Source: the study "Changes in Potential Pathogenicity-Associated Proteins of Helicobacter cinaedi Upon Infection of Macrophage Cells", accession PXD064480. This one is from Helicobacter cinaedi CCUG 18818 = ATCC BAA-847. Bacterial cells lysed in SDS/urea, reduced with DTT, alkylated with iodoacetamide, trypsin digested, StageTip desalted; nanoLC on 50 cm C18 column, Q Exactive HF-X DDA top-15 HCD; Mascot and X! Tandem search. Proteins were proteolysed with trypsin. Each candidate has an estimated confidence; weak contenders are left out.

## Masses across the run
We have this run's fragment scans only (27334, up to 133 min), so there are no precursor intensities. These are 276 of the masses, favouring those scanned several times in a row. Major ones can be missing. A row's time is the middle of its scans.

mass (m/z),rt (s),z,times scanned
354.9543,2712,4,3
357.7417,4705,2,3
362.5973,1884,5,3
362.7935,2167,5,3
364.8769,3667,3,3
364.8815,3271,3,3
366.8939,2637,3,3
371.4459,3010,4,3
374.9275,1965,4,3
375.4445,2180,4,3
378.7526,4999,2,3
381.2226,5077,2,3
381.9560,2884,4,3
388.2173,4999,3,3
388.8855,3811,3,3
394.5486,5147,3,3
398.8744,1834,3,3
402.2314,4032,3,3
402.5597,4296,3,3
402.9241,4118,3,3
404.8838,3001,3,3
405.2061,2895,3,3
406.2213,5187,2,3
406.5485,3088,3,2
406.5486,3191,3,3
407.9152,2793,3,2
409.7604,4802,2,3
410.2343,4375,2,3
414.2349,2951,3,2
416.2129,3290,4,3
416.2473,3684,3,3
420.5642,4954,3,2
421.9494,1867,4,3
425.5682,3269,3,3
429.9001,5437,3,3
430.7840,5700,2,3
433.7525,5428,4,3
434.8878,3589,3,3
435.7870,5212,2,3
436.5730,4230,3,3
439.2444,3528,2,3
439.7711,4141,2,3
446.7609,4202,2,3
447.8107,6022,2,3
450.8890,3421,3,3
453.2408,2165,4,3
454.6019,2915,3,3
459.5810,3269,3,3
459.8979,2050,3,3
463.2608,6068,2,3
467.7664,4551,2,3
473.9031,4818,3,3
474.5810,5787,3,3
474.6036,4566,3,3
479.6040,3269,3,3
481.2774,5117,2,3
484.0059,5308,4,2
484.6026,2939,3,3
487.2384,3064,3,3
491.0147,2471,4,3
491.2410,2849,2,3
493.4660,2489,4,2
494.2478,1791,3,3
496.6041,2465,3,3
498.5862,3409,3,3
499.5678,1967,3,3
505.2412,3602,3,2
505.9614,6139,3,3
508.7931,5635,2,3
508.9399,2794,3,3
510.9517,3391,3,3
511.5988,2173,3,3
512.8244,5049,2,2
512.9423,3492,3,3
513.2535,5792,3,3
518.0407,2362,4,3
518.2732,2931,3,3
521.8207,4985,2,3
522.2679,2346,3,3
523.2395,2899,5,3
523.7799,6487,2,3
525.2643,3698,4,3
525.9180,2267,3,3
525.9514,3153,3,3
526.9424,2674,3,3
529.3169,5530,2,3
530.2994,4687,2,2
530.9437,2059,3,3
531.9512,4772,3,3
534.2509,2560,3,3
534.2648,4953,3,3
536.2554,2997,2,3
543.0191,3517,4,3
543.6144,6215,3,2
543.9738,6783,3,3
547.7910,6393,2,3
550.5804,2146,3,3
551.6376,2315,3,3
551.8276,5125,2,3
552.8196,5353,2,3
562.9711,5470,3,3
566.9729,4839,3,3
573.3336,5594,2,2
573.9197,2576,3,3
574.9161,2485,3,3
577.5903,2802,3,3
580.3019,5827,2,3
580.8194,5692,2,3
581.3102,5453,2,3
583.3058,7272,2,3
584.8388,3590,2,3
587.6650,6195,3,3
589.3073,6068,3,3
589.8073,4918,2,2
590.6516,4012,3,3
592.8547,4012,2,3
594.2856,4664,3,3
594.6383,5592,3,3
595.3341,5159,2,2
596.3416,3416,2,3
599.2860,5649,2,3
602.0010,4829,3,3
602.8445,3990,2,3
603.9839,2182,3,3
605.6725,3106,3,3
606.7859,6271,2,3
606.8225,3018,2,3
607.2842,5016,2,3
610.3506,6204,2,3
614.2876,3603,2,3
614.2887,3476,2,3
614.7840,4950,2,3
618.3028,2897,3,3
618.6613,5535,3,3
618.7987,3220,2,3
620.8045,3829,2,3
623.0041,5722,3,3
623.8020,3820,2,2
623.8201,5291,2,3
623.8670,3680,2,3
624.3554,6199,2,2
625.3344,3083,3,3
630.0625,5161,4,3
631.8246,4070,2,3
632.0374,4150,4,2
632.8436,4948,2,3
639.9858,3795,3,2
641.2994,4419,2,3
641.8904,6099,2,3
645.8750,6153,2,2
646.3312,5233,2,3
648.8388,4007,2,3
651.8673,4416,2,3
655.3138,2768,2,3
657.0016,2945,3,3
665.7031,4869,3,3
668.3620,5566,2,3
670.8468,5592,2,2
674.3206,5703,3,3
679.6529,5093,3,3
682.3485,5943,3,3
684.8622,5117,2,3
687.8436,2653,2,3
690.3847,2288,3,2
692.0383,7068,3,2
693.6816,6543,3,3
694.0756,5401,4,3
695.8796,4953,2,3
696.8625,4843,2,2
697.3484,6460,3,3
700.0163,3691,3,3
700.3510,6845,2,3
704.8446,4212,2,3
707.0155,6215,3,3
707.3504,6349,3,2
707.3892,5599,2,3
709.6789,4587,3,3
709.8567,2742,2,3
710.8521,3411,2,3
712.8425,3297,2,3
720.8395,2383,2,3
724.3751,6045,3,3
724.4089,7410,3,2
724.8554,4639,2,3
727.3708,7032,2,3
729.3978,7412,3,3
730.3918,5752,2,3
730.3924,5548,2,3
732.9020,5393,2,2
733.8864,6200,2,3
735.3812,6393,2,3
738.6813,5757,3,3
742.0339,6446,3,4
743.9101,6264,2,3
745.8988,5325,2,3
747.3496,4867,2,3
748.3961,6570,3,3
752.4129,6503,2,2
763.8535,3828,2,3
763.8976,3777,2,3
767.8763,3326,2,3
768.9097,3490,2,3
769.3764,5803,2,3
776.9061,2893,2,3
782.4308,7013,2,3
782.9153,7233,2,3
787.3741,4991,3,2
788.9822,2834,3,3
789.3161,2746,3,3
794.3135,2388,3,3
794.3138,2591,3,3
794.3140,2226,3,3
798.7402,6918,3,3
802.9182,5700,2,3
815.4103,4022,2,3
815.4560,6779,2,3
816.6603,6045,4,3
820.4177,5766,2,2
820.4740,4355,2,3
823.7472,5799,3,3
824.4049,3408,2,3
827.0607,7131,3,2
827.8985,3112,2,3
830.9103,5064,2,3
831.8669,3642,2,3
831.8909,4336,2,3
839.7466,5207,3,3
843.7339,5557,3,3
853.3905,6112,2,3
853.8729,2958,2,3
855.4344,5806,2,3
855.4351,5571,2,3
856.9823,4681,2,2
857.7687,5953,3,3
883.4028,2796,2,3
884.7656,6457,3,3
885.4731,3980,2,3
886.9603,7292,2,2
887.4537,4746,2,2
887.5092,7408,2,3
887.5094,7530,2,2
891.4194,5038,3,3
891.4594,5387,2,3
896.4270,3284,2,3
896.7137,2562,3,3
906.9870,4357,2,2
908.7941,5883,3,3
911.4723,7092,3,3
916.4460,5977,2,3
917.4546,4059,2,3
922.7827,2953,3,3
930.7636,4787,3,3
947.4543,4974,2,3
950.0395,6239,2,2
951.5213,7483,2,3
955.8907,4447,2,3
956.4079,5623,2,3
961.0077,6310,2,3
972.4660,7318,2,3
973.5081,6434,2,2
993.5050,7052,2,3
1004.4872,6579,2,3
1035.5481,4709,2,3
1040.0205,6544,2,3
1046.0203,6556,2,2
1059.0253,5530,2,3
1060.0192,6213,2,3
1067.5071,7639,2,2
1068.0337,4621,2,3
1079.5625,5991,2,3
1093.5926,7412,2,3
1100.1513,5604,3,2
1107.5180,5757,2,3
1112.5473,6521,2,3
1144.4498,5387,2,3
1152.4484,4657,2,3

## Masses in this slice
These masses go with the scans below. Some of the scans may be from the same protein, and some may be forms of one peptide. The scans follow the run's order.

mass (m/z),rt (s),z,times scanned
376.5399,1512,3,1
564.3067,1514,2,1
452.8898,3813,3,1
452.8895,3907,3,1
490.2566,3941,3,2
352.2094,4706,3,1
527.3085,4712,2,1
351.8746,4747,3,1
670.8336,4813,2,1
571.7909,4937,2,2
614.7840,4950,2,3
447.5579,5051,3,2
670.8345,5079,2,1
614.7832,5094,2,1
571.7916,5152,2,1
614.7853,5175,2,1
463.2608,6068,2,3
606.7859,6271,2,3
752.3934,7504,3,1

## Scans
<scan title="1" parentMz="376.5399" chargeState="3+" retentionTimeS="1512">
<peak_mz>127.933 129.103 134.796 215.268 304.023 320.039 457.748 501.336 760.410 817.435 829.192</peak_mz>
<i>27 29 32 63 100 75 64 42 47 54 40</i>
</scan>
First choice: VNPGNLKEEK - 0.90
Protein: DUF6815 domain-containing protein (HCBAA847_0066, A0AAI8MKN8)
Peak identities: y1-H2O at 129.103; y8++ at 457.748; y6 at 760.410; y7 at 817.435

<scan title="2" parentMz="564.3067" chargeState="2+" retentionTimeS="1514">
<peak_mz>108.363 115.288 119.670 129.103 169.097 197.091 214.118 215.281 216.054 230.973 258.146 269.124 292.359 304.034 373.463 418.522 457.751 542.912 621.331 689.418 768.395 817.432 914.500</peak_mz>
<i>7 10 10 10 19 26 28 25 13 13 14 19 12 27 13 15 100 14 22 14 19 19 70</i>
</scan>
First choice: VNPGNLKEEK - 0.60 / anything else - 0.40
Protein: DUF6815 domain-containing protein (HCBAA847_0066, A0AAI8MKN8), if the peptide is right
Peak identities: y1-H2O at 129.103; b2-NH3 at 197.091; b2 at 214.118; y2-H2O at 258.146; int(NPG) at 269.124; y8++ at 457.751; y7 at 817.432; y8 at 914.500

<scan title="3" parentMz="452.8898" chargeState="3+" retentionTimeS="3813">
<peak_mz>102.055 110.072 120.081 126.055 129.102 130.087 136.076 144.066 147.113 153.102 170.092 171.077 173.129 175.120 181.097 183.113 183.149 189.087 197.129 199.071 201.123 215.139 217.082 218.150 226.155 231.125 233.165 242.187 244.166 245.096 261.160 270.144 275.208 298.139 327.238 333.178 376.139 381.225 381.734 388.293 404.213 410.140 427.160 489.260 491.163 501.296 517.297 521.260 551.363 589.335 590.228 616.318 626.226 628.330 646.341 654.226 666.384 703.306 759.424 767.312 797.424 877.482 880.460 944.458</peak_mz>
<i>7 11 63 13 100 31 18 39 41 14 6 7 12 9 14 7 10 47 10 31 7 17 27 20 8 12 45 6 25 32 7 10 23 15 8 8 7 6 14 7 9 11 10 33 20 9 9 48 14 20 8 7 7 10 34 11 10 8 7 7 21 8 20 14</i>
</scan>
First choice: DTVPM[Oxidation]MDYLKK - 0.95
Protein: DUF6815 domain-containing protein (HCBAA847_0066, A0AAI8MKN8)
Peak identities: y1-H2O at 129.102; y1-NH3 at 130.087; imm(Y) at 136.076; y1 at 147.113; a2 at 189.087; b2-H2O at 199.071; b2 at 217.082; y2 at 275.208; b3-H2O at 298.139; int(PM[Oxidation]M) at 376.139; y3 at 388.293; int(MDY) at 410.140; y8-CH4SO++ at 489.260; int(PM[Oxidation]MD) at 491.163; y8++ at 521.260; int(PM[Oxidation]MDY) at 654.226; y5 at 666.384; int(PM[Oxidation]MDYL) at 767.312; y6 at 797.424; y7-CH4SO at 880.460; y7 at 944.458

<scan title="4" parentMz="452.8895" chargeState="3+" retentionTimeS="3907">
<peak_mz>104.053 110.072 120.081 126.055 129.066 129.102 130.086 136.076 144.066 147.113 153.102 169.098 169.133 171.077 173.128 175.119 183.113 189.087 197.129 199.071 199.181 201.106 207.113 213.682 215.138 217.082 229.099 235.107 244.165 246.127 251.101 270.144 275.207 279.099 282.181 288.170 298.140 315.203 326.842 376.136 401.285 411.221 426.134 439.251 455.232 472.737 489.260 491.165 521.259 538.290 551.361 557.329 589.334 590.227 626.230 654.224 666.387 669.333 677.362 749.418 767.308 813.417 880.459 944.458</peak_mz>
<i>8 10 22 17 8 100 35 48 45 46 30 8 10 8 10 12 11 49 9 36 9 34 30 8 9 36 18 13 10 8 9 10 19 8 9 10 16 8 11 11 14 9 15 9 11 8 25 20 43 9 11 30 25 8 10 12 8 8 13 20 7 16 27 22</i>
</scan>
The same precursor as scan 3, but 2 min later. A modification may sit on another residue here, which would move the fragments between the two sites. Recurring here: scan 3's b2, y1, y2, y5, y7 and y8++.
First choice: DTVPMM[Oxidation]DYLKK - 0.98
Protein: DUF6815 domain-containing protein (HCBAA847_0066, A0AAI8MKN8)
Peak identities: imm(M) at 104.053; y1-H2O at 129.102; y1-NH3 at 130.086; imm(Y) at 136.076; y1 at 147.113; a2 at 189.087; b2-H2O at 199.071; b2 at 217.082; y2 at 275.207; b3-H2O at 298.140; int(PMM[Oxidation]) at 376.136; int(M[Oxidation]DY) at 426.134; y7++ at 472.737; y8-CH4SO++ at 489.260; int(PMM[Oxidation]D) at 491.165; y8++ at 521.259; int(PMM[Oxidation]DY) at 654.224; y5 at 666.387; y6-CH4SO at 749.418; int(PMM[Oxidation]DYL) at 767.308; y6 at 813.417; y7-CH4SO at 880.459; y7 at 944.458

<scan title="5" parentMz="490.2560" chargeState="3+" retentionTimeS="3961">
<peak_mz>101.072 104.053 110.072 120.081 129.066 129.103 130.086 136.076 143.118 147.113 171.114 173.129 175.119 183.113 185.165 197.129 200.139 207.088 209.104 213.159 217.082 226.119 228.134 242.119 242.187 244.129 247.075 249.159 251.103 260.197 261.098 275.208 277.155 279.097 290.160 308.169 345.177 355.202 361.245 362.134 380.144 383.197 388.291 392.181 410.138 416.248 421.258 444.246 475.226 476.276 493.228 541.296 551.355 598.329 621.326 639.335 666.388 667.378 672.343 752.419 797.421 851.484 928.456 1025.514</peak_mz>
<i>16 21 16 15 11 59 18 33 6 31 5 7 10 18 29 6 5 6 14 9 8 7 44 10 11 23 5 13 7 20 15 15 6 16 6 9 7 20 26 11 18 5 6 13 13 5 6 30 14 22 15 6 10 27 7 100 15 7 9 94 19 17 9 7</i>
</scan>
Compared with scan 3, the neutral mass is about 112.10 Da heavier. Shared peaks include that scan's y1, y2, y3, y5 and y6.
First choice: KDTVPMMDYLKK - 0.99
Protein: DUF6815 domain-containing protein (HCBAA847_0066, A0AAI8MKN8)
Peak identities: imm(M) at 104.053; y1-H2O at 129.103; y1-NH3 at 130.086; imm(Y) at 136.076; y1 at 147.113; b2-H2O at 226.119; b2 at 244.129; y2 at 275.208; b3 at 345.177; y3 at 388.291; int(DYL) at 392.181; int(MDY) at 410.138; a4 at 416.248; b4 at 444.246; b5 at 541.296; y4 at 551.355; y5 at 666.388; b6 at 672.343; y6 at 797.421; y7 at 928.456; y8 at 1025.514
Probable second peptide in the scan: GAVLYDTLK, charge 2, m/z 490.28; its peaks: b2 at 129.066; b3 at 228.134; y2 at 260.197; y3 at 361.245; y5 at 639.335; y6 at 752.419; y7 at 851.484

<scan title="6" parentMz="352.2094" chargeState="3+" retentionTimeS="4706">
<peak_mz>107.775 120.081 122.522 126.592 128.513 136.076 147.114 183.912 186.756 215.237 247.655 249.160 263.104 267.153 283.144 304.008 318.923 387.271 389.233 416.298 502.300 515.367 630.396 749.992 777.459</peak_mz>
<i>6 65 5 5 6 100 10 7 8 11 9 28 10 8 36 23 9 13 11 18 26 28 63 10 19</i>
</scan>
First choice: LYFDVLRK at M+1 - 0.99
Protein: DUF6815 domain-containing protein (HCBAA847_0066, A0AAI8MKN8)
Peak identities: imm(F) at 120.081; imm(Y) at 136.076; y1 at 147.114; a2 at 249.160; int(FD) at 263.104; y6++ at 389.233; y3 at 416.298; y4 at 515.367; y5 at 630.396; y6 at 777.459

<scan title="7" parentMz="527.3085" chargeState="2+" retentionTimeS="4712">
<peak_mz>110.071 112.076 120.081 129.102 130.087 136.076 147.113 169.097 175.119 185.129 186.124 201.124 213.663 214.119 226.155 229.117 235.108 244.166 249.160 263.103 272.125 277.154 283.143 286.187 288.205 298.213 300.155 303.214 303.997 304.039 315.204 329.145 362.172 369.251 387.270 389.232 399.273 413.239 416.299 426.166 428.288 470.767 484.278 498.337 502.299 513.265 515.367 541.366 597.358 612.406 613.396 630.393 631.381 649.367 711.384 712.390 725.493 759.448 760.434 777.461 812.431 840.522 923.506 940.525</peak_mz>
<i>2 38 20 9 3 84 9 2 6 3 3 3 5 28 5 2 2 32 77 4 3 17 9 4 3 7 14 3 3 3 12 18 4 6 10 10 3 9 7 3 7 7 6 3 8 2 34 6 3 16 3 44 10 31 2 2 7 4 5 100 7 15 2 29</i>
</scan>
First choice: LYFDVLRK - 0.99
Protein: DUF6815 domain-containing protein (HCBAA847_0066, A0AAI8MKN8)
Peak identities: imm(F) at 120.081; y1-H2O at 129.102; y1-NH3 at 130.087; imm(Y) at 136.076; y1 at 147.113; int(FD-CO) at 235.108; a2 at 249.160; int(FD) at 263.103; b2 at 277.154; y2-NH3 at 286.187; y2 at 303.214; int(FDV) at 362.172; y6++ at 389.232; y3-NH3 at 399.273; y3 at 416.299; int(YFD) at 426.166; y7++ at 470.767; y4-NH3 at 498.337; y4 at 515.367; y5 at 630.393; y6-H2O at 759.448; y6-NH3 at 760.434; y6 at 777.461; y7-NH3 at 923.506; y7 at 940.525

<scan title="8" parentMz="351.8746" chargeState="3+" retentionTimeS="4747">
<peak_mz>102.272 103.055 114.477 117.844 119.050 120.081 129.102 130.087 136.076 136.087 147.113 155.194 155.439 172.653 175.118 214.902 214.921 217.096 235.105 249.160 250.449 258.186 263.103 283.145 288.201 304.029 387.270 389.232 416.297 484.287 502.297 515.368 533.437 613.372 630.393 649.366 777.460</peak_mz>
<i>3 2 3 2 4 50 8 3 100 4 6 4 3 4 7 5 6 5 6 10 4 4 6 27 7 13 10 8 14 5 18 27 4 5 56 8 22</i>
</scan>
The same neutral mass as scan 7, at another charge. Recurring here: that scan's y1, y3, y4, y5, y6 and y6++.
First choice: LYFDVLRK - 0.99
Protein: DUF6815 domain-containing protein (HCBAA847_0066, A0AAI8MKN8)
Peak identities: imm(F) at 120.081; y1-H2O at 129.102; y1-NH3 at 130.087; imm(Y) at 136.076; y1 at 147.113; int(FD-CO) at 235.105; a2 at 249.160; y4++ at 258.186; int(FD) at 263.103; y6++ at 389.232; y3 at 416.297; int(DVLR) at 484.287; y4 at 515.368; y5 at 630.393; y6 at 777.460

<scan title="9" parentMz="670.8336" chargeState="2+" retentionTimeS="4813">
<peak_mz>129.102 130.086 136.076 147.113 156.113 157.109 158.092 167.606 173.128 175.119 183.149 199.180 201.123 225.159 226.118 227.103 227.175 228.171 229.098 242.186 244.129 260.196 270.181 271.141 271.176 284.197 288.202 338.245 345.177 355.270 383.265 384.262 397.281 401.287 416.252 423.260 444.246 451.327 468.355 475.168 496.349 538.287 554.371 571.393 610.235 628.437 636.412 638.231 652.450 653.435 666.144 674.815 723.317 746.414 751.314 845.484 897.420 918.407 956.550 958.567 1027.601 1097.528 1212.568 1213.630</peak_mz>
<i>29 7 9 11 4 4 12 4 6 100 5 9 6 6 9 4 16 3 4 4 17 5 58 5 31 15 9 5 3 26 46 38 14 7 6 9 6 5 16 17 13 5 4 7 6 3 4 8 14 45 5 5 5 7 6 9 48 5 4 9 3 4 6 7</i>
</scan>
Compared with scan 5, this peptide measures about 128.09 Da lighter. Shared peaks include scan 5's b2, b3, b4 and y1. Shifted by that mass: that scan's y3 to 260.196 (y2 here), y4 to 423.260 (y3 here), y5 to 538.287 (y4 here), y8 to 897.420 (y7 here).
First choice: KDTVPMMDYLK - 0.99
Protein: DUF6815 domain-containing protein (HCBAA847_0066, A0AAI8MKN8)
Peak identities: y1-H2O at 129.102; y1-NH3 at 130.086; imm(Y) at 136.076; y1 at 147.113; b2-H2O at 226.118; b2-NH3 at 227.103; y2-H2O at 242.186; b2 at 244.129; y2 at 260.196; b3 at 345.177; a4 at 416.252; y3 at 423.260; b4 at 444.246; y4 at 538.287; y7 at 897.420; b8 at 918.407; y9 at 1097.528; y10 at 1212.568

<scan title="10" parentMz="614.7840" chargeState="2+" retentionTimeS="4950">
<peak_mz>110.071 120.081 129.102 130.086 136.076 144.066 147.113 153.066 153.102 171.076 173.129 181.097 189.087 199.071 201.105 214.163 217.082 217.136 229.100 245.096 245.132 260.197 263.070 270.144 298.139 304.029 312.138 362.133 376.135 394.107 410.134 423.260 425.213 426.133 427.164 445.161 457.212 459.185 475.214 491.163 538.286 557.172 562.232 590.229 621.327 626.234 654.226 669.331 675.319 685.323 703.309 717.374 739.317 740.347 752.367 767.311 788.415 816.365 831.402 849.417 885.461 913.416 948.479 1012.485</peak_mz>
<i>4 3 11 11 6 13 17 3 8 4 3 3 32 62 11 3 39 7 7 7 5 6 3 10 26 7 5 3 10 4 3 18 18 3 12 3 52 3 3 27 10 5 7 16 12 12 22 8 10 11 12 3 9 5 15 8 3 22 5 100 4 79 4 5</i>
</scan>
Against scan 4, the neutral mass is about 128.09 Da lighter. The peaks in common include scan 4's b2 and y1. Shifted by that mass, divided by the ion's charge: that scan's y5 to 538.286 (y4 here), y6 to 685.323 (y5 here), y7 to 816.365 (y6 here), y8++ to 457.212 (y7++ here).
First choice: DTVPMM[Oxidation]DYLK - 0.55 / DTVPM[Oxidation]MDYLK - 0.45
The peaks do not settle the modification site.
Protein: DUF6815 domain-containing protein (HCBAA847_0066, A0AAI8MKN8)
Peak identities (best match): y1-H2O at 129.102; y1-NH3 at 130.086; imm(Y) at 136.076; y1 at 147.113; a2 at 189.087; b2-H2O at 199.071; int(PM-CO) at 201.105; b2 at 217.082; int(PM) at 229.100; y2 at 260.197; int(M[Oxidation]D) at 263.070; b3-H2O at 298.139; int(PMM[Oxidation]) at 376.135; int(MM[Oxidation]D) at 394.107; y3 at 423.260; y7-CH4SO++ at 425.213; int(M[Oxidation]DY) at 426.133; y7++ at 457.212; int(PMM[Oxidation]D) at 491.163; y4 at 538.286; int(MM[Oxidation]DY) at 557.172; y5-CH4SO at 621.327; int(PMM[Oxidation]DY) at 654.226; y5 at 685.323; y6-CH4SO at 752.367; int(PMM[Oxidation]DYL) at 767.311; y6 at 816.365; y7-CH4SO at 849.417; y7 at 913.416; y8 at 1012.485

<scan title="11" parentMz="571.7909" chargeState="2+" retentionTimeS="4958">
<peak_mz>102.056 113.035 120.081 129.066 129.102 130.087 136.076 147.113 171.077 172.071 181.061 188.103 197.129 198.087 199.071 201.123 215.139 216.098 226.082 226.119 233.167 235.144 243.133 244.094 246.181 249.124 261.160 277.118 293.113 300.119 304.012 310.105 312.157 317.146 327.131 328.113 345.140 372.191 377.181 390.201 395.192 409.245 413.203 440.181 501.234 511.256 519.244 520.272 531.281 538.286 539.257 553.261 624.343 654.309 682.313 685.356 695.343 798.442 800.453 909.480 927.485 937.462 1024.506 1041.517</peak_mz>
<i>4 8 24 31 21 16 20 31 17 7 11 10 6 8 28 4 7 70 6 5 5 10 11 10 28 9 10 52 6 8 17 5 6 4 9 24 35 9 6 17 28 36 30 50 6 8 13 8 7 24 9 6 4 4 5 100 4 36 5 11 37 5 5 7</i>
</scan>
First choice: TNEIFEYVK - 0.99
Protein: DUF6815 domain-containing protein (HCBAA847_0066, A0AAI8MKN8)
Peak identities: imm(E) at 102.056; imm(F) at 120.081; y1-H2O at 129.102; y1-NH3 at 130.087; imm(Y) at 136.076; y1 at 147.113; a2 at 188.103; b2-H2O at 198.087; b2-NH3 at 199.071; int(EI-CO) at 215.139; b2 at 216.098; int(NE-H2O) at 226.082; int(IF-CO) at 233.167; int(EI) at 243.133; int(NE) at 244.094; y2 at 246.181; int(FE-CO) at 249.124; int(IF) at 261.160; int(FE) at 277.118; int(EY) at 293.113; a3 at 317.146; b3-H2O at 327.131; b3-NH3 at 328.113; b3 at 345.140; int(EIF-H2O) at 372.191; int(EIF) at 390.201; y3 at 409.245; int(FEY) at 440.181; int(EIFE) at 519.244; y4-H2O at 520.272; y4 at 538.286; y5 at 685.356; y6 at 798.442; y7-H2O at 909.480; y7 at 927.485; y8-NH3 at 1024.506; y8 at 1041.517

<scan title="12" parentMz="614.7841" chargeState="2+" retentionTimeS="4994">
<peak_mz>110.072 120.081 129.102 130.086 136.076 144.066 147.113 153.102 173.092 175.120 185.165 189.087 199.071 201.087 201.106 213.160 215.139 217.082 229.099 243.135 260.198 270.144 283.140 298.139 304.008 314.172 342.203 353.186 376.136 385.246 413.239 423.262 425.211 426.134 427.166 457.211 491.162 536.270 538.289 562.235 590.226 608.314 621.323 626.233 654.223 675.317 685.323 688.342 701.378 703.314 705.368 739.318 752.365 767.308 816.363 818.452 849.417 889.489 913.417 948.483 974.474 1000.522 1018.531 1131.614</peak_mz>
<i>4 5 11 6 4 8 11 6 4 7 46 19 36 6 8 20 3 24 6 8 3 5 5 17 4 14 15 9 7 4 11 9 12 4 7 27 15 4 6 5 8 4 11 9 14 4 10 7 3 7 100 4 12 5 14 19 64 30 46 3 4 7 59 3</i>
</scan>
Relative to scan 4, this peptide measures about 128.09 Da lighter. Shared peaks include scan 4's b2 and y1. Shifted by that mass, divided by the ion's charge: that scan's y5 to 538.289 (y4 here), y6 to 685.323 (y5 here), y7 to 816.363 (y6 here), y8++ to 457.211 (y7++ here).
First choice: DTVPMM[Oxidation]DYLK - 0.95
Protein: DUF6815 domain-containing protein (HCBAA847_0066, A0AAI8MKN8)
Peak identities: y1-H2O at 129.102; y1-NH3 at 130.086; imm(Y) at 136.076; y1 at 147.113; a2 at 189.087; b2-H2O at 199.071; b2 at 217.082; y2 at 260.198; b3-H2O at 298.139; int(PMM[Oxidation]) at 376.136; y3 at 423.262; y7-CH4SO++ at 425.211; int(M[Oxidation]DY) at 426.134; y7++ at 457.211; int(PMM[Oxidation]D) at 491.162; y4 at 538.289; y5-CH4SO at 621.323; int(PMM[Oxidation]DY) at 654.223; y5 at 685.323; y6-CH4SO at 752.365; int(PMM[Oxidation]DYL) at 767.308; y6 at 816.363; y7-CH4SO at 849.417; y7 at 913.417; y8-CH4SO at 948.483

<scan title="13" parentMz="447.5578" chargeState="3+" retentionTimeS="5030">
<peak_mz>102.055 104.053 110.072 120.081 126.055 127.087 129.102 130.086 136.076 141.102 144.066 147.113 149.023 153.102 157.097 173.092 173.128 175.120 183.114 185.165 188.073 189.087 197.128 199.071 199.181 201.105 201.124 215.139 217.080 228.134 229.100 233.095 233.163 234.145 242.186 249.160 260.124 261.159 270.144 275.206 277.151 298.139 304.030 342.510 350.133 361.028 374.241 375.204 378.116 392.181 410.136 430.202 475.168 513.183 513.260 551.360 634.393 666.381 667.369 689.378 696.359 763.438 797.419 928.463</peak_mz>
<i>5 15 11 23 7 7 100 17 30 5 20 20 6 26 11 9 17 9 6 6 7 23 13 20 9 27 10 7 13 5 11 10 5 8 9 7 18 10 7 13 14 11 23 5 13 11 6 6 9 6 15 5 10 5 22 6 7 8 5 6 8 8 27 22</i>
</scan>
Compared with scan 4, this peptide measures about 16.00 Da lighter. The peaks in common include that scan's b2, y1, y2 and y5. Moved by the same mass, divided by the ion's charge: scan 4's y6 to 797.419, y7 to 928.463, y8++ to 513.260.
First choice: DTVPMMDYLKK - 0.99
Protein: DUF6815 domain-containing protein (HCBAA847_0066, A0AAI8MKN8)
Peak identities: imm(M) at 104.053; y1-H2O at 129.102; y1-NH3 at 130.086; imm(Y) at 136.076; y1 at 147.113; a2 at 189.087; b2-H2O at 199.071; b2 at 217.080; y2 at 275.206; b3-H2O at 298.139; y8+++ at 342.510; int(MMD) at 378.116; int(DYL) at 392.181; int(MDY) at 410.136; int(PMMD) at 475.168; y8++ at 513.260; y4 at 551.360; y5 at 666.381; y6 at 797.419; y7 at 928.463

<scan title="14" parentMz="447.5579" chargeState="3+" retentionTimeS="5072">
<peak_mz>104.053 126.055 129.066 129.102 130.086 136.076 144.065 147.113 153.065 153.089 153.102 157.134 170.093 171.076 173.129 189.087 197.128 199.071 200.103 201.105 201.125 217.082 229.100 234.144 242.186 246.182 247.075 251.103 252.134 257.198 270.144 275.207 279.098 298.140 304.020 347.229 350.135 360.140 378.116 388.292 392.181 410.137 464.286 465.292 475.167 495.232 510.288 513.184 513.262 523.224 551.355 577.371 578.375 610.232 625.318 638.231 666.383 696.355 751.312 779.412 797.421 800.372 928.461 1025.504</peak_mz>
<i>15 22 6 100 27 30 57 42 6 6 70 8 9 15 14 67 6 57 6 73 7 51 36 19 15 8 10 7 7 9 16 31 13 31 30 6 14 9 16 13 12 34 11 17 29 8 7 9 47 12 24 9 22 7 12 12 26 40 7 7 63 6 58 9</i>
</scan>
The same precursor as scan 13. Recurring here: scan 13's b2, y1, y2, y4, y5, y6, y7 and y8++.
First choice: DTVPMMDYLKK - 0.99
Protein: DUF6815 domain-containing protein (HCBAA847_0066, A0AAI8MKN8)
Peak identities: imm(M) at 104.053; y1-H2O at 129.102; y1-NH3 at 130.086; imm(Y) at 136.076; y1 at 147.113; int(TV-CO) at 173.129; a2 at 189.087; int(VP) at 197.128; b2-H2O at 199.071; int(PM-CO) at 201.105; int(TV) at 201.125; b2 at 217.082; int(PM) at 229.100; int(LK) at 242.186; int(MD) at 247.075; int(DY-CO) at 251.103; y2-H2O at 257.198; y2 at 275.207; int(DY) at 279.098; b3-H2O at 298.140; int(PMM) at 360.140; int(MMD) at 378.116; y3 at 388.292; int(DYL) at 392.181; int(MDY) at 410.137; int(PMMD) at 475.167; y8++ at 513.262; int(MDYL) at 523.224; y4 at 551.355; int(PMMDY) at 638.231; y5 at 666.383; int(PMMDYL) at 751.312; y6-H2O at 779.412; y6 at 797.421; y7 at 928.461

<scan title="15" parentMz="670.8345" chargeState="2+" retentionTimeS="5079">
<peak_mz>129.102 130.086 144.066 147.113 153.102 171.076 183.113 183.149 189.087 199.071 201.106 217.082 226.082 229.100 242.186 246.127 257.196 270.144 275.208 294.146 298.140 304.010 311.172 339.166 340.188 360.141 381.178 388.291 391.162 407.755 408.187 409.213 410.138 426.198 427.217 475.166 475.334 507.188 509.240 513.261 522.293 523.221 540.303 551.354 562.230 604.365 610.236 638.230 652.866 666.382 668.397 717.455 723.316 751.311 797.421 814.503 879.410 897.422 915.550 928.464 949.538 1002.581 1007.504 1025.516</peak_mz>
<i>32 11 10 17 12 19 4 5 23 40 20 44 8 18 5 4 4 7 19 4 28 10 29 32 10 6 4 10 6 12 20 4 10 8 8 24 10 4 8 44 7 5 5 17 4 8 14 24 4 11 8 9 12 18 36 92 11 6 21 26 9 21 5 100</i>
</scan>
Same neutral mass as scan 14, in a different charge state and at about the same time. Recurring here: scan 14's y1, y2, y3, y4, y5, y6, y7 and y8++.
First choice: DTVPMMDYLKK - 0.99
Protein: DUF6815 domain-containing protein (HCBAA847_0066, A0AAI8MKN8)
Peak identities: y1-H2O at 129.102; y1-NH3 at 130.086; y1 at 147.113; a2 at 189.087; b2-H2O at 199.071; int(PM-CO) at 201.106; b2 at 217.082; int(PM) at 229.100; int(LK) at 242.186; y2-H2O at 257.196; y2 at 275.208; b3-H2O at 298.140; int(PMM) at 360.141; y3 at 388.291; int(MDY) at 410.138; int(PMMD) at 475.166; y8++ at 513.261; int(MDYL) at 523.221; y4 at 551.354; int(PMMDY) at 638.230; y5 at 666.382; int(PMMDYL) at 751.311; y6 at 797.421; y7 at 928.464; y8-H2O at 1007.504; y8 at 1025.516

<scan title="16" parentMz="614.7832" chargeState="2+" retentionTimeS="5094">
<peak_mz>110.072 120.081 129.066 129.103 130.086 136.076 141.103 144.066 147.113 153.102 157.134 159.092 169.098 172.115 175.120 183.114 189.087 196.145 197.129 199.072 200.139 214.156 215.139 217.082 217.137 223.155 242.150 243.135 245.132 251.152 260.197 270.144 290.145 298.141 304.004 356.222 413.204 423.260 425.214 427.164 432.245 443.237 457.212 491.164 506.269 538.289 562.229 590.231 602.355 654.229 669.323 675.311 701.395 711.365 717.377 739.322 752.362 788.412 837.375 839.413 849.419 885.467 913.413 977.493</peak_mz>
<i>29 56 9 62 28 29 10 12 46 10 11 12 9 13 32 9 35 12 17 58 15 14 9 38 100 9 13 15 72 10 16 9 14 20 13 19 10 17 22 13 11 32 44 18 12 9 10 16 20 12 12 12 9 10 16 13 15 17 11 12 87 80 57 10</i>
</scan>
The same precursor as scan 12, but 2 min later. A modification may sit on another residue here, which would move the fragments between the two sites. Recurring here: that scan's b2, y1, y2, y3, y4, y7 and y7++.
First choice: DTVPM[Oxidation]MDYLK - 0.90 / DTVPMM[Oxidation]DYLK - 0.05
The peaks do not settle the modification site.
Protein: DUF6815 domain-containing protein (HCBAA847_0066, A0AAI8MKN8)
Peak identities (best match): y1-H2O at 129.103; y1-NH3 at 130.086; imm(Y) at 136.076; y1 at 147.113; a2 at 189.087; b2-H2O at 199.072; b2 at 217.082; y2 at 260.197; b3-H2O at 298.141; b4 at 413.204; y3 at 423.260; y7-CH4SO++ at 425.214; y7++ at 457.212; int(PM[Oxidation]MD) at 491.164; y4 at 538.289; int(PM[Oxidation]MDY) at 654.229; y5 at 669.323; y6-CH4SO at 752.362; y7-CH4SO at 849.419; y7 at 913.413
Probable second peptide in the scan: MLVPADGIEGVK, charge 2, m/z 614.83; its peaks: b2 at 245.132; y4 at 432.245; y6 at 602.355; y7 at 717.377; y8 at 788.412; y9 at 885.467

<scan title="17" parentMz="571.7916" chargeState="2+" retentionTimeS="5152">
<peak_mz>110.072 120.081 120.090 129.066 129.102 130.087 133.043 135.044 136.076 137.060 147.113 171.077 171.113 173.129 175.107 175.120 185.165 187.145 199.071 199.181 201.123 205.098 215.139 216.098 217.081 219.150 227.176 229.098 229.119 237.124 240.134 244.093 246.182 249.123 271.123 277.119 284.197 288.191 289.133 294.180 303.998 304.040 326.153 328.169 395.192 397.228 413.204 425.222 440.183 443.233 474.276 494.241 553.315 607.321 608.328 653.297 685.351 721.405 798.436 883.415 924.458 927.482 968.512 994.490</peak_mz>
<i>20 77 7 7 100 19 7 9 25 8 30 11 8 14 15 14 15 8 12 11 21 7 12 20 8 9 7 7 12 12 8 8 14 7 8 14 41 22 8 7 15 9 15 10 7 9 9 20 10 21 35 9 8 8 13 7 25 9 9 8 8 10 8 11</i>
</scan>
The same precursor as scan 11, but 3 min later. The peaks in common include scan 11's b2, y1, y2, y5, y6 and y7.
First choice: TNEIFEYVK - 0.99
Protein: DUF6815 domain-containing protein (HCBAA847_0066, A0AAI8MKN8)
Peak identities: imm(F) at 120.081; y1-H2O at 129.102; y1-NH3 at 130.087; imm(Y) at 136.076; y1 at 147.113; b2-NH3 at 199.071; b2 at 216.098; y2 at 246.182; int(FEY) at 440.183; y5 at 685.351; y6 at 798.436; y7 at 927.482

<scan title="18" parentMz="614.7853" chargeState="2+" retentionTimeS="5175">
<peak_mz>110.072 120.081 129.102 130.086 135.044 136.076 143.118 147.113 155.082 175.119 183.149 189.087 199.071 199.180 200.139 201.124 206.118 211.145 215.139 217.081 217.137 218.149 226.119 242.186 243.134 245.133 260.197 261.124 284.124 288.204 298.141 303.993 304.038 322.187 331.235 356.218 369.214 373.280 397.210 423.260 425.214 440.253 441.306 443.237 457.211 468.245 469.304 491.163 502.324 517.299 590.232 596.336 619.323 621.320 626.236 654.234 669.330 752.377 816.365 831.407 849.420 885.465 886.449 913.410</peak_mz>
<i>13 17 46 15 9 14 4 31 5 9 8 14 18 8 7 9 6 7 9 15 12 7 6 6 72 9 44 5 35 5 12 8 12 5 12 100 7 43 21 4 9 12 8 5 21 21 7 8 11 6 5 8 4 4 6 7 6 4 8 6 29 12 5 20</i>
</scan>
The same precursor as scan 12, but 3 min later. A modification may sit on another residue here, which would move the fragments between the two sites. Recurring here: that scan's b2, y1, y2, y3, y6, y7 and y7++.
First choice: DTVPM[Oxidation]MDYLK - 0.90 / DTVPMM[Oxidation]DYLK - 0.10
The peaks do not settle the modification site.
Protein: DUF6815 domain-containing protein (HCBAA847_0066, A0AAI8MKN8)
Peak identities (best match): y1-H2O at 129.102; y1-NH3 at 130.086; imm(Y) at 136.076; y1 at 147.113; a2 at 189.087; b2-H2O at 199.071; b2 at 217.081; y2-H2O at 242.186; y2 at 260.197; b3-H2O at 298.141; y3 at 423.260; y7-CH4SO++ at 425.214; y7++ at 457.211; int(PM[Oxidation]MD) at 491.163; y5 at 669.330; y6 at 816.365; y7-CH4SO at 849.420; y7 at 913.410

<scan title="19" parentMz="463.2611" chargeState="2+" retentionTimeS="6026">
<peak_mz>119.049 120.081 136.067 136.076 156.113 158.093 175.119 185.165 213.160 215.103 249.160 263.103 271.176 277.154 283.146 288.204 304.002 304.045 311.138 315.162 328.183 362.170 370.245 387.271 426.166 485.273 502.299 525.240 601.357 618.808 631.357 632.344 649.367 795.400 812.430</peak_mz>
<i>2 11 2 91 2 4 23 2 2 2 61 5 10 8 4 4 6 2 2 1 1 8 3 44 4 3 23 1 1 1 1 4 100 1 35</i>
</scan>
Compared with scan 8, the neutral mass is about 128.09 Da lighter. Shifted by that mass: scan 8's y3 to 288.204 (y2 here), y4 to 387.271 (y3 here), y5 to 502.299 (y4 here), y6 to 649.367 (y5 here).
First choice: LYFDVLR - 0.99
Protein: DUF6815 domain-containing protein (HCBAA847_0066, A0AAI8MKN8)
Peak identities: imm(F) at 120.081; imm(Y) at 136.076; y1-NH3 at 158.093; y1 at 175.119; int(VL-CO) at 185.165; int(VL) at 213.160; int(DV) at 215.103; a2 at 249.160; int(FD) at 263.103; y2-NH3 at 271.176; b2 at 277.154; int(YF-CO) at 283.146; y2 at 288.204; int(YF) at 311.138; int(FDV) at 362.170; y3-NH3 at 370.245; y3 at 387.271; int(YFD) at 426.166; y4-NH3 at 485.273; y4 at 502.299; y5-H2O at 631.357; y5-NH3 at 632.344; y5 at 649.367; y6-NH3 at 795.400; y6 at 812.430

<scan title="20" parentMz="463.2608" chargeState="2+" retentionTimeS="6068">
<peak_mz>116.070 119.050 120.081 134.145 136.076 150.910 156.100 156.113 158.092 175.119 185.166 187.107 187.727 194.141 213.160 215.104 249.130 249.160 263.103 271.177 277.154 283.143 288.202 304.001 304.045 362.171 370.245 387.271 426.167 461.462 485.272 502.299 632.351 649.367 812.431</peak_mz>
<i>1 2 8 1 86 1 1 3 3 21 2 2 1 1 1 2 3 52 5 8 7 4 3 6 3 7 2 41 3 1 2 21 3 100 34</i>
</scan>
The same precursor as scan 19. Shared peaks include that scan's b2, y1, y2, y3, y4, y5 and y6.
First choice: LYFDVLR - 0.99
Protein: DUF6815 domain-containing protein (HCBAA847_0066, A0AAI8MKN8)
Peak identities: imm(F) at 120.081; imm(Y) at 136.076; y1-NH3 at 158.092; y1 at 175.119; int(VL-CO) at 185.166; int(DV-CO) at 187.107; int(VL) at 213.160; int(DV) at 215.104; a2 at 249.160; int(FD) at 263.103; y2-NH3 at 271.177; b2 at 277.154; y2 at 288.202; int(FDV) at 362.171; y3-NH3 at 370.245; y3 at 387.271; int(YFD) at 426.167; y4-NH3 at 485.272; y4 at 502.299; y5 at 649.367; y6 at 812.431

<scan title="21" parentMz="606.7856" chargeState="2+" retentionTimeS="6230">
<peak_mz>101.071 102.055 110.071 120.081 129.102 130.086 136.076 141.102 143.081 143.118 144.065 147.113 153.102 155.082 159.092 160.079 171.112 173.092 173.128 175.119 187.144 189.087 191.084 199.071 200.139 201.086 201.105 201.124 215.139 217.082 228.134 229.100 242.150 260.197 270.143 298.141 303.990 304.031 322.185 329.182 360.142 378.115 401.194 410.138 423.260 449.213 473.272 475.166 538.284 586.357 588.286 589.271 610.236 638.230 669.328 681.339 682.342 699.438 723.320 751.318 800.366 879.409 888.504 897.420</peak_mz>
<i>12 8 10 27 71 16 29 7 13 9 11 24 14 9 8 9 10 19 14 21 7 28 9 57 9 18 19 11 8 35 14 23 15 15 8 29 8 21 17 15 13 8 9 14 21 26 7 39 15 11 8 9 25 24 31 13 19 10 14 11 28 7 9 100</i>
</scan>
Against scan 16, the neutral mass is about 16.00 Da lighter. Recurring here: scan 16's b2, y1, y2, y3, y4 and y5. Shifted by that mass, divided by the ion's charge: scan 16's y7 to 897.420, y7++ to 449.213.
First choice: DTVPMMDYLK - 0.99
Protein: DUF6815 domain-containing protein (HCBAA847_0066, A0AAI8MKN8)
Peak identities: y1-H2O at 129.102; y1-NH3 at 130.086; imm(Y) at 136.076; y1 at 147.113; a2 at 189.087; b2-H2O at 199.071; b2 at 217.082; y2 at 260.197; b3-H2O at 298.141; int(PMM) at 360.142; int(MMD) at 378.115; int(MDY) at 410.138; y3 at 423.260; y7++ at 449.213; int(PMMD) at 475.166; y4 at 538.284; int(PMMDY) at 638.230; y5 at 669.328; int(PMMDYL) at 751.318; y6 at 800.366; y7-H2O at 879.409; y7 at 897.420

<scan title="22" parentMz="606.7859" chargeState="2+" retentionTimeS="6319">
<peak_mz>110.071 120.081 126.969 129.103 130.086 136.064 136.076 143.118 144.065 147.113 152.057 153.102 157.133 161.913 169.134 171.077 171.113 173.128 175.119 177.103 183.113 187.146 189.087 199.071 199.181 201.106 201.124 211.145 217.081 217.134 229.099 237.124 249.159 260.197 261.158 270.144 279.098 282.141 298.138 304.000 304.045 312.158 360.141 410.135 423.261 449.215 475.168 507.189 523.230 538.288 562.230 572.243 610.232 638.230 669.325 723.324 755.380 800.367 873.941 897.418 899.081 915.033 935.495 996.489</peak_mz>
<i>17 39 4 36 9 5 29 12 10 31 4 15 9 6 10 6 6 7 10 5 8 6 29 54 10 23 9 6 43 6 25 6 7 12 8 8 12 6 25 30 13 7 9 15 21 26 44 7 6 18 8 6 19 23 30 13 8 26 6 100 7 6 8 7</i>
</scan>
The same precursor as scan 21. The peaks in common include that scan's y1, y2, y3, y4, y5, y6, y7 and y7++.
First choice: DTVPMMDYLK - 0.99
Protein: DUF6815 domain-containing protein (HCBAA847_0066, A0AAI8MKN8)
Peak identities: y1-H2O at 129.103; y1-NH3 at 130.086; imm(Y) at 136.076; y1 at 147.113; int(TV-CO) at 173.128; int(TV-H2O) at 183.113; a2 at 189.087; b2-H2O at 199.071; int(PM-CO) at 201.106; int(TV) at 201.124; b2 at 217.081; int(PM) at 229.099; y2 at 260.197; int(DY) at 279.098; b3-H2O at 298.138; int(PMM) at 360.141; int(MDY) at 410.135; y3 at 423.261; y7++ at 449.215; int(PMMD) at 475.168; y4 at 538.288; int(PMMDY) at 638.230; y5 at 669.325; y6 at 800.367; y7 at 897.418; y8 at 996.489

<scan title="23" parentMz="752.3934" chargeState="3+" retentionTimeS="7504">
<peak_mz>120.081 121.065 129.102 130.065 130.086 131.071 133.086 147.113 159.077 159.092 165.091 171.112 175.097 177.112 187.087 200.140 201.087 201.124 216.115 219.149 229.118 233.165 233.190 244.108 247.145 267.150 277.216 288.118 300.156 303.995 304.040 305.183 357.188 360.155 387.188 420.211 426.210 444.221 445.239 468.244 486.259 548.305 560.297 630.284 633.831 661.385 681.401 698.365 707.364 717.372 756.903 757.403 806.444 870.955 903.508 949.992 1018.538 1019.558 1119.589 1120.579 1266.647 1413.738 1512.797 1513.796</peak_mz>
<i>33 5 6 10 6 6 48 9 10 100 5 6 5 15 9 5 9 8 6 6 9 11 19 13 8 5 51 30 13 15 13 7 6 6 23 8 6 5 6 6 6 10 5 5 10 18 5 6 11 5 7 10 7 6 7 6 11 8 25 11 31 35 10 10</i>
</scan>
First choice: LGWSAEVVFFTDEILKDSAK - 0.99
Protein: DUF6815 domain-containing protein (HCBAA847_0066, A0AAI8MKN8)
Peak identities: imm(F) at 120.081; y1-H2O at 129.102; y1-NH3 at 130.086; y1 at 147.113; int(SA) at 159.077; imm(W) at 159.092; b2 at 171.112; y2-H2O at 200.140; int(AE) at 201.087; y2-NH3 at 201.124; int(GW-CO) at 216.115; int(VF-CO) at 219.149; int(EV) at 229.118; int(GW) at 244.108; int(VF) at 247.145; int(SAE) at 288.118; int(AEV) at 300.156; y3 at 305.183; b3 at 357.188; int(SAEV) at 387.188; y4 at 420.211; b4-H2O at 426.210; b4 at 444.221; y5 at 548.305; y10++ at 560.297; y11++ at 633.831; y6 at 661.385; y12-H2O++ at 698.365; y12++ at 707.364; y13++ at 756.903; y13++ 13C at 757.403; y14++ at 806.444; y15++ at 870.955; y8 at 903.508; y17++ at 949.992; y9 at 1018.538; y10 at 1119.589; y11 at 1266.647; y12 at 1413.738; y13 at 1512.797; y13 13C at 1513.796

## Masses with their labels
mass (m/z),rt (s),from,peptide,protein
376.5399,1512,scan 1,VNPGNLKEEK,DUF6815 domain-containing protein (A0AAI8MKN8)
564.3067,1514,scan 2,VNPGNLKEEK (uncertain),"DUF6815 domain-containing protein (A0AAI8MKN8), if the peptide is right"
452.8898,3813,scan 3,DTVPM[Oxidation]MDYLKK,DUF6815 domain-containing protein (A0AAI8MKN8)
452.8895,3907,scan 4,DTVPMM[Oxidation]DYLKK,DUF6815 domain-containing protein (A0AAI8MKN8)
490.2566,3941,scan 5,KDTVPMMDYLKK,DUF6815 domain-containing protein (A0AAI8MKN8)
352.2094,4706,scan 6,LYFDVLRK at M+1,DUF6815 domain-containing protein (A0AAI8MKN8)
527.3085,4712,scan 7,LYFDVLRK,DUF6815 domain-containing protein (A0AAI8MKN8)
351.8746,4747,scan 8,LYFDVLRK,DUF6815 domain-containing protein (A0AAI8MKN8)
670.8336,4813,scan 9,KDTVPMMDYLK,DUF6815 domain-containing protein (A0AAI8MKN8)
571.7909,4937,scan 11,TNEIFEYVK,DUF6815 domain-containing protein (A0AAI8MKN8)
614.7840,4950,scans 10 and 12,DTVPMM[Oxidation]DYLK,DUF6815 domain-containing protein (A0AAI8MKN8)
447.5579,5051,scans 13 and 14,DTVPMMDYLKK,DUF6815 domain-containing protein (A0AAI8MKN8)
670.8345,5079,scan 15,DTVPMMDYLKK,DUF6815 domain-containing protein (A0AAI8MKN8)
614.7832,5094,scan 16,DTVPM[Oxidation]MDYLK (site uncertain),DUF6815 domain-containing protein (A0AAI8MKN8)
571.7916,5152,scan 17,TNEIFEYVK,DUF6815 domain-containing protein (A0AAI8MKN8)
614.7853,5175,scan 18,DTVPM[Oxidation]MDYLK (site uncertain),DUF6815 domain-containing protein (A0AAI8MKN8)
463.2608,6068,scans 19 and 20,LYFDVLR,DUF6815 domain-containing protein (A0AAI8MKN8)
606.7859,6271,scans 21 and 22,DTVPMMDYLK,DUF6815 domain-containing protein (A0AAI8MKN8)
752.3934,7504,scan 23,LGWSAEVVFFTDEILKDSAK,DUF6815 domain-containing protein (A0AAI8MKN8)

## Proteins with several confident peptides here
- Scans 1, 3, 4, 5, 6, 7, 8, 9, 10, 11, 12, 13, 14, 15, 16, 17, 18, 19, 20, 21, 22 and 23: 9 peptides of DUF6815 domain-containing protein (HCBAA847_0066, A0AAI8MKN8). These scans cover residues 24-64 and 74-91 of its 372 residues. Scan 2 may belong here too.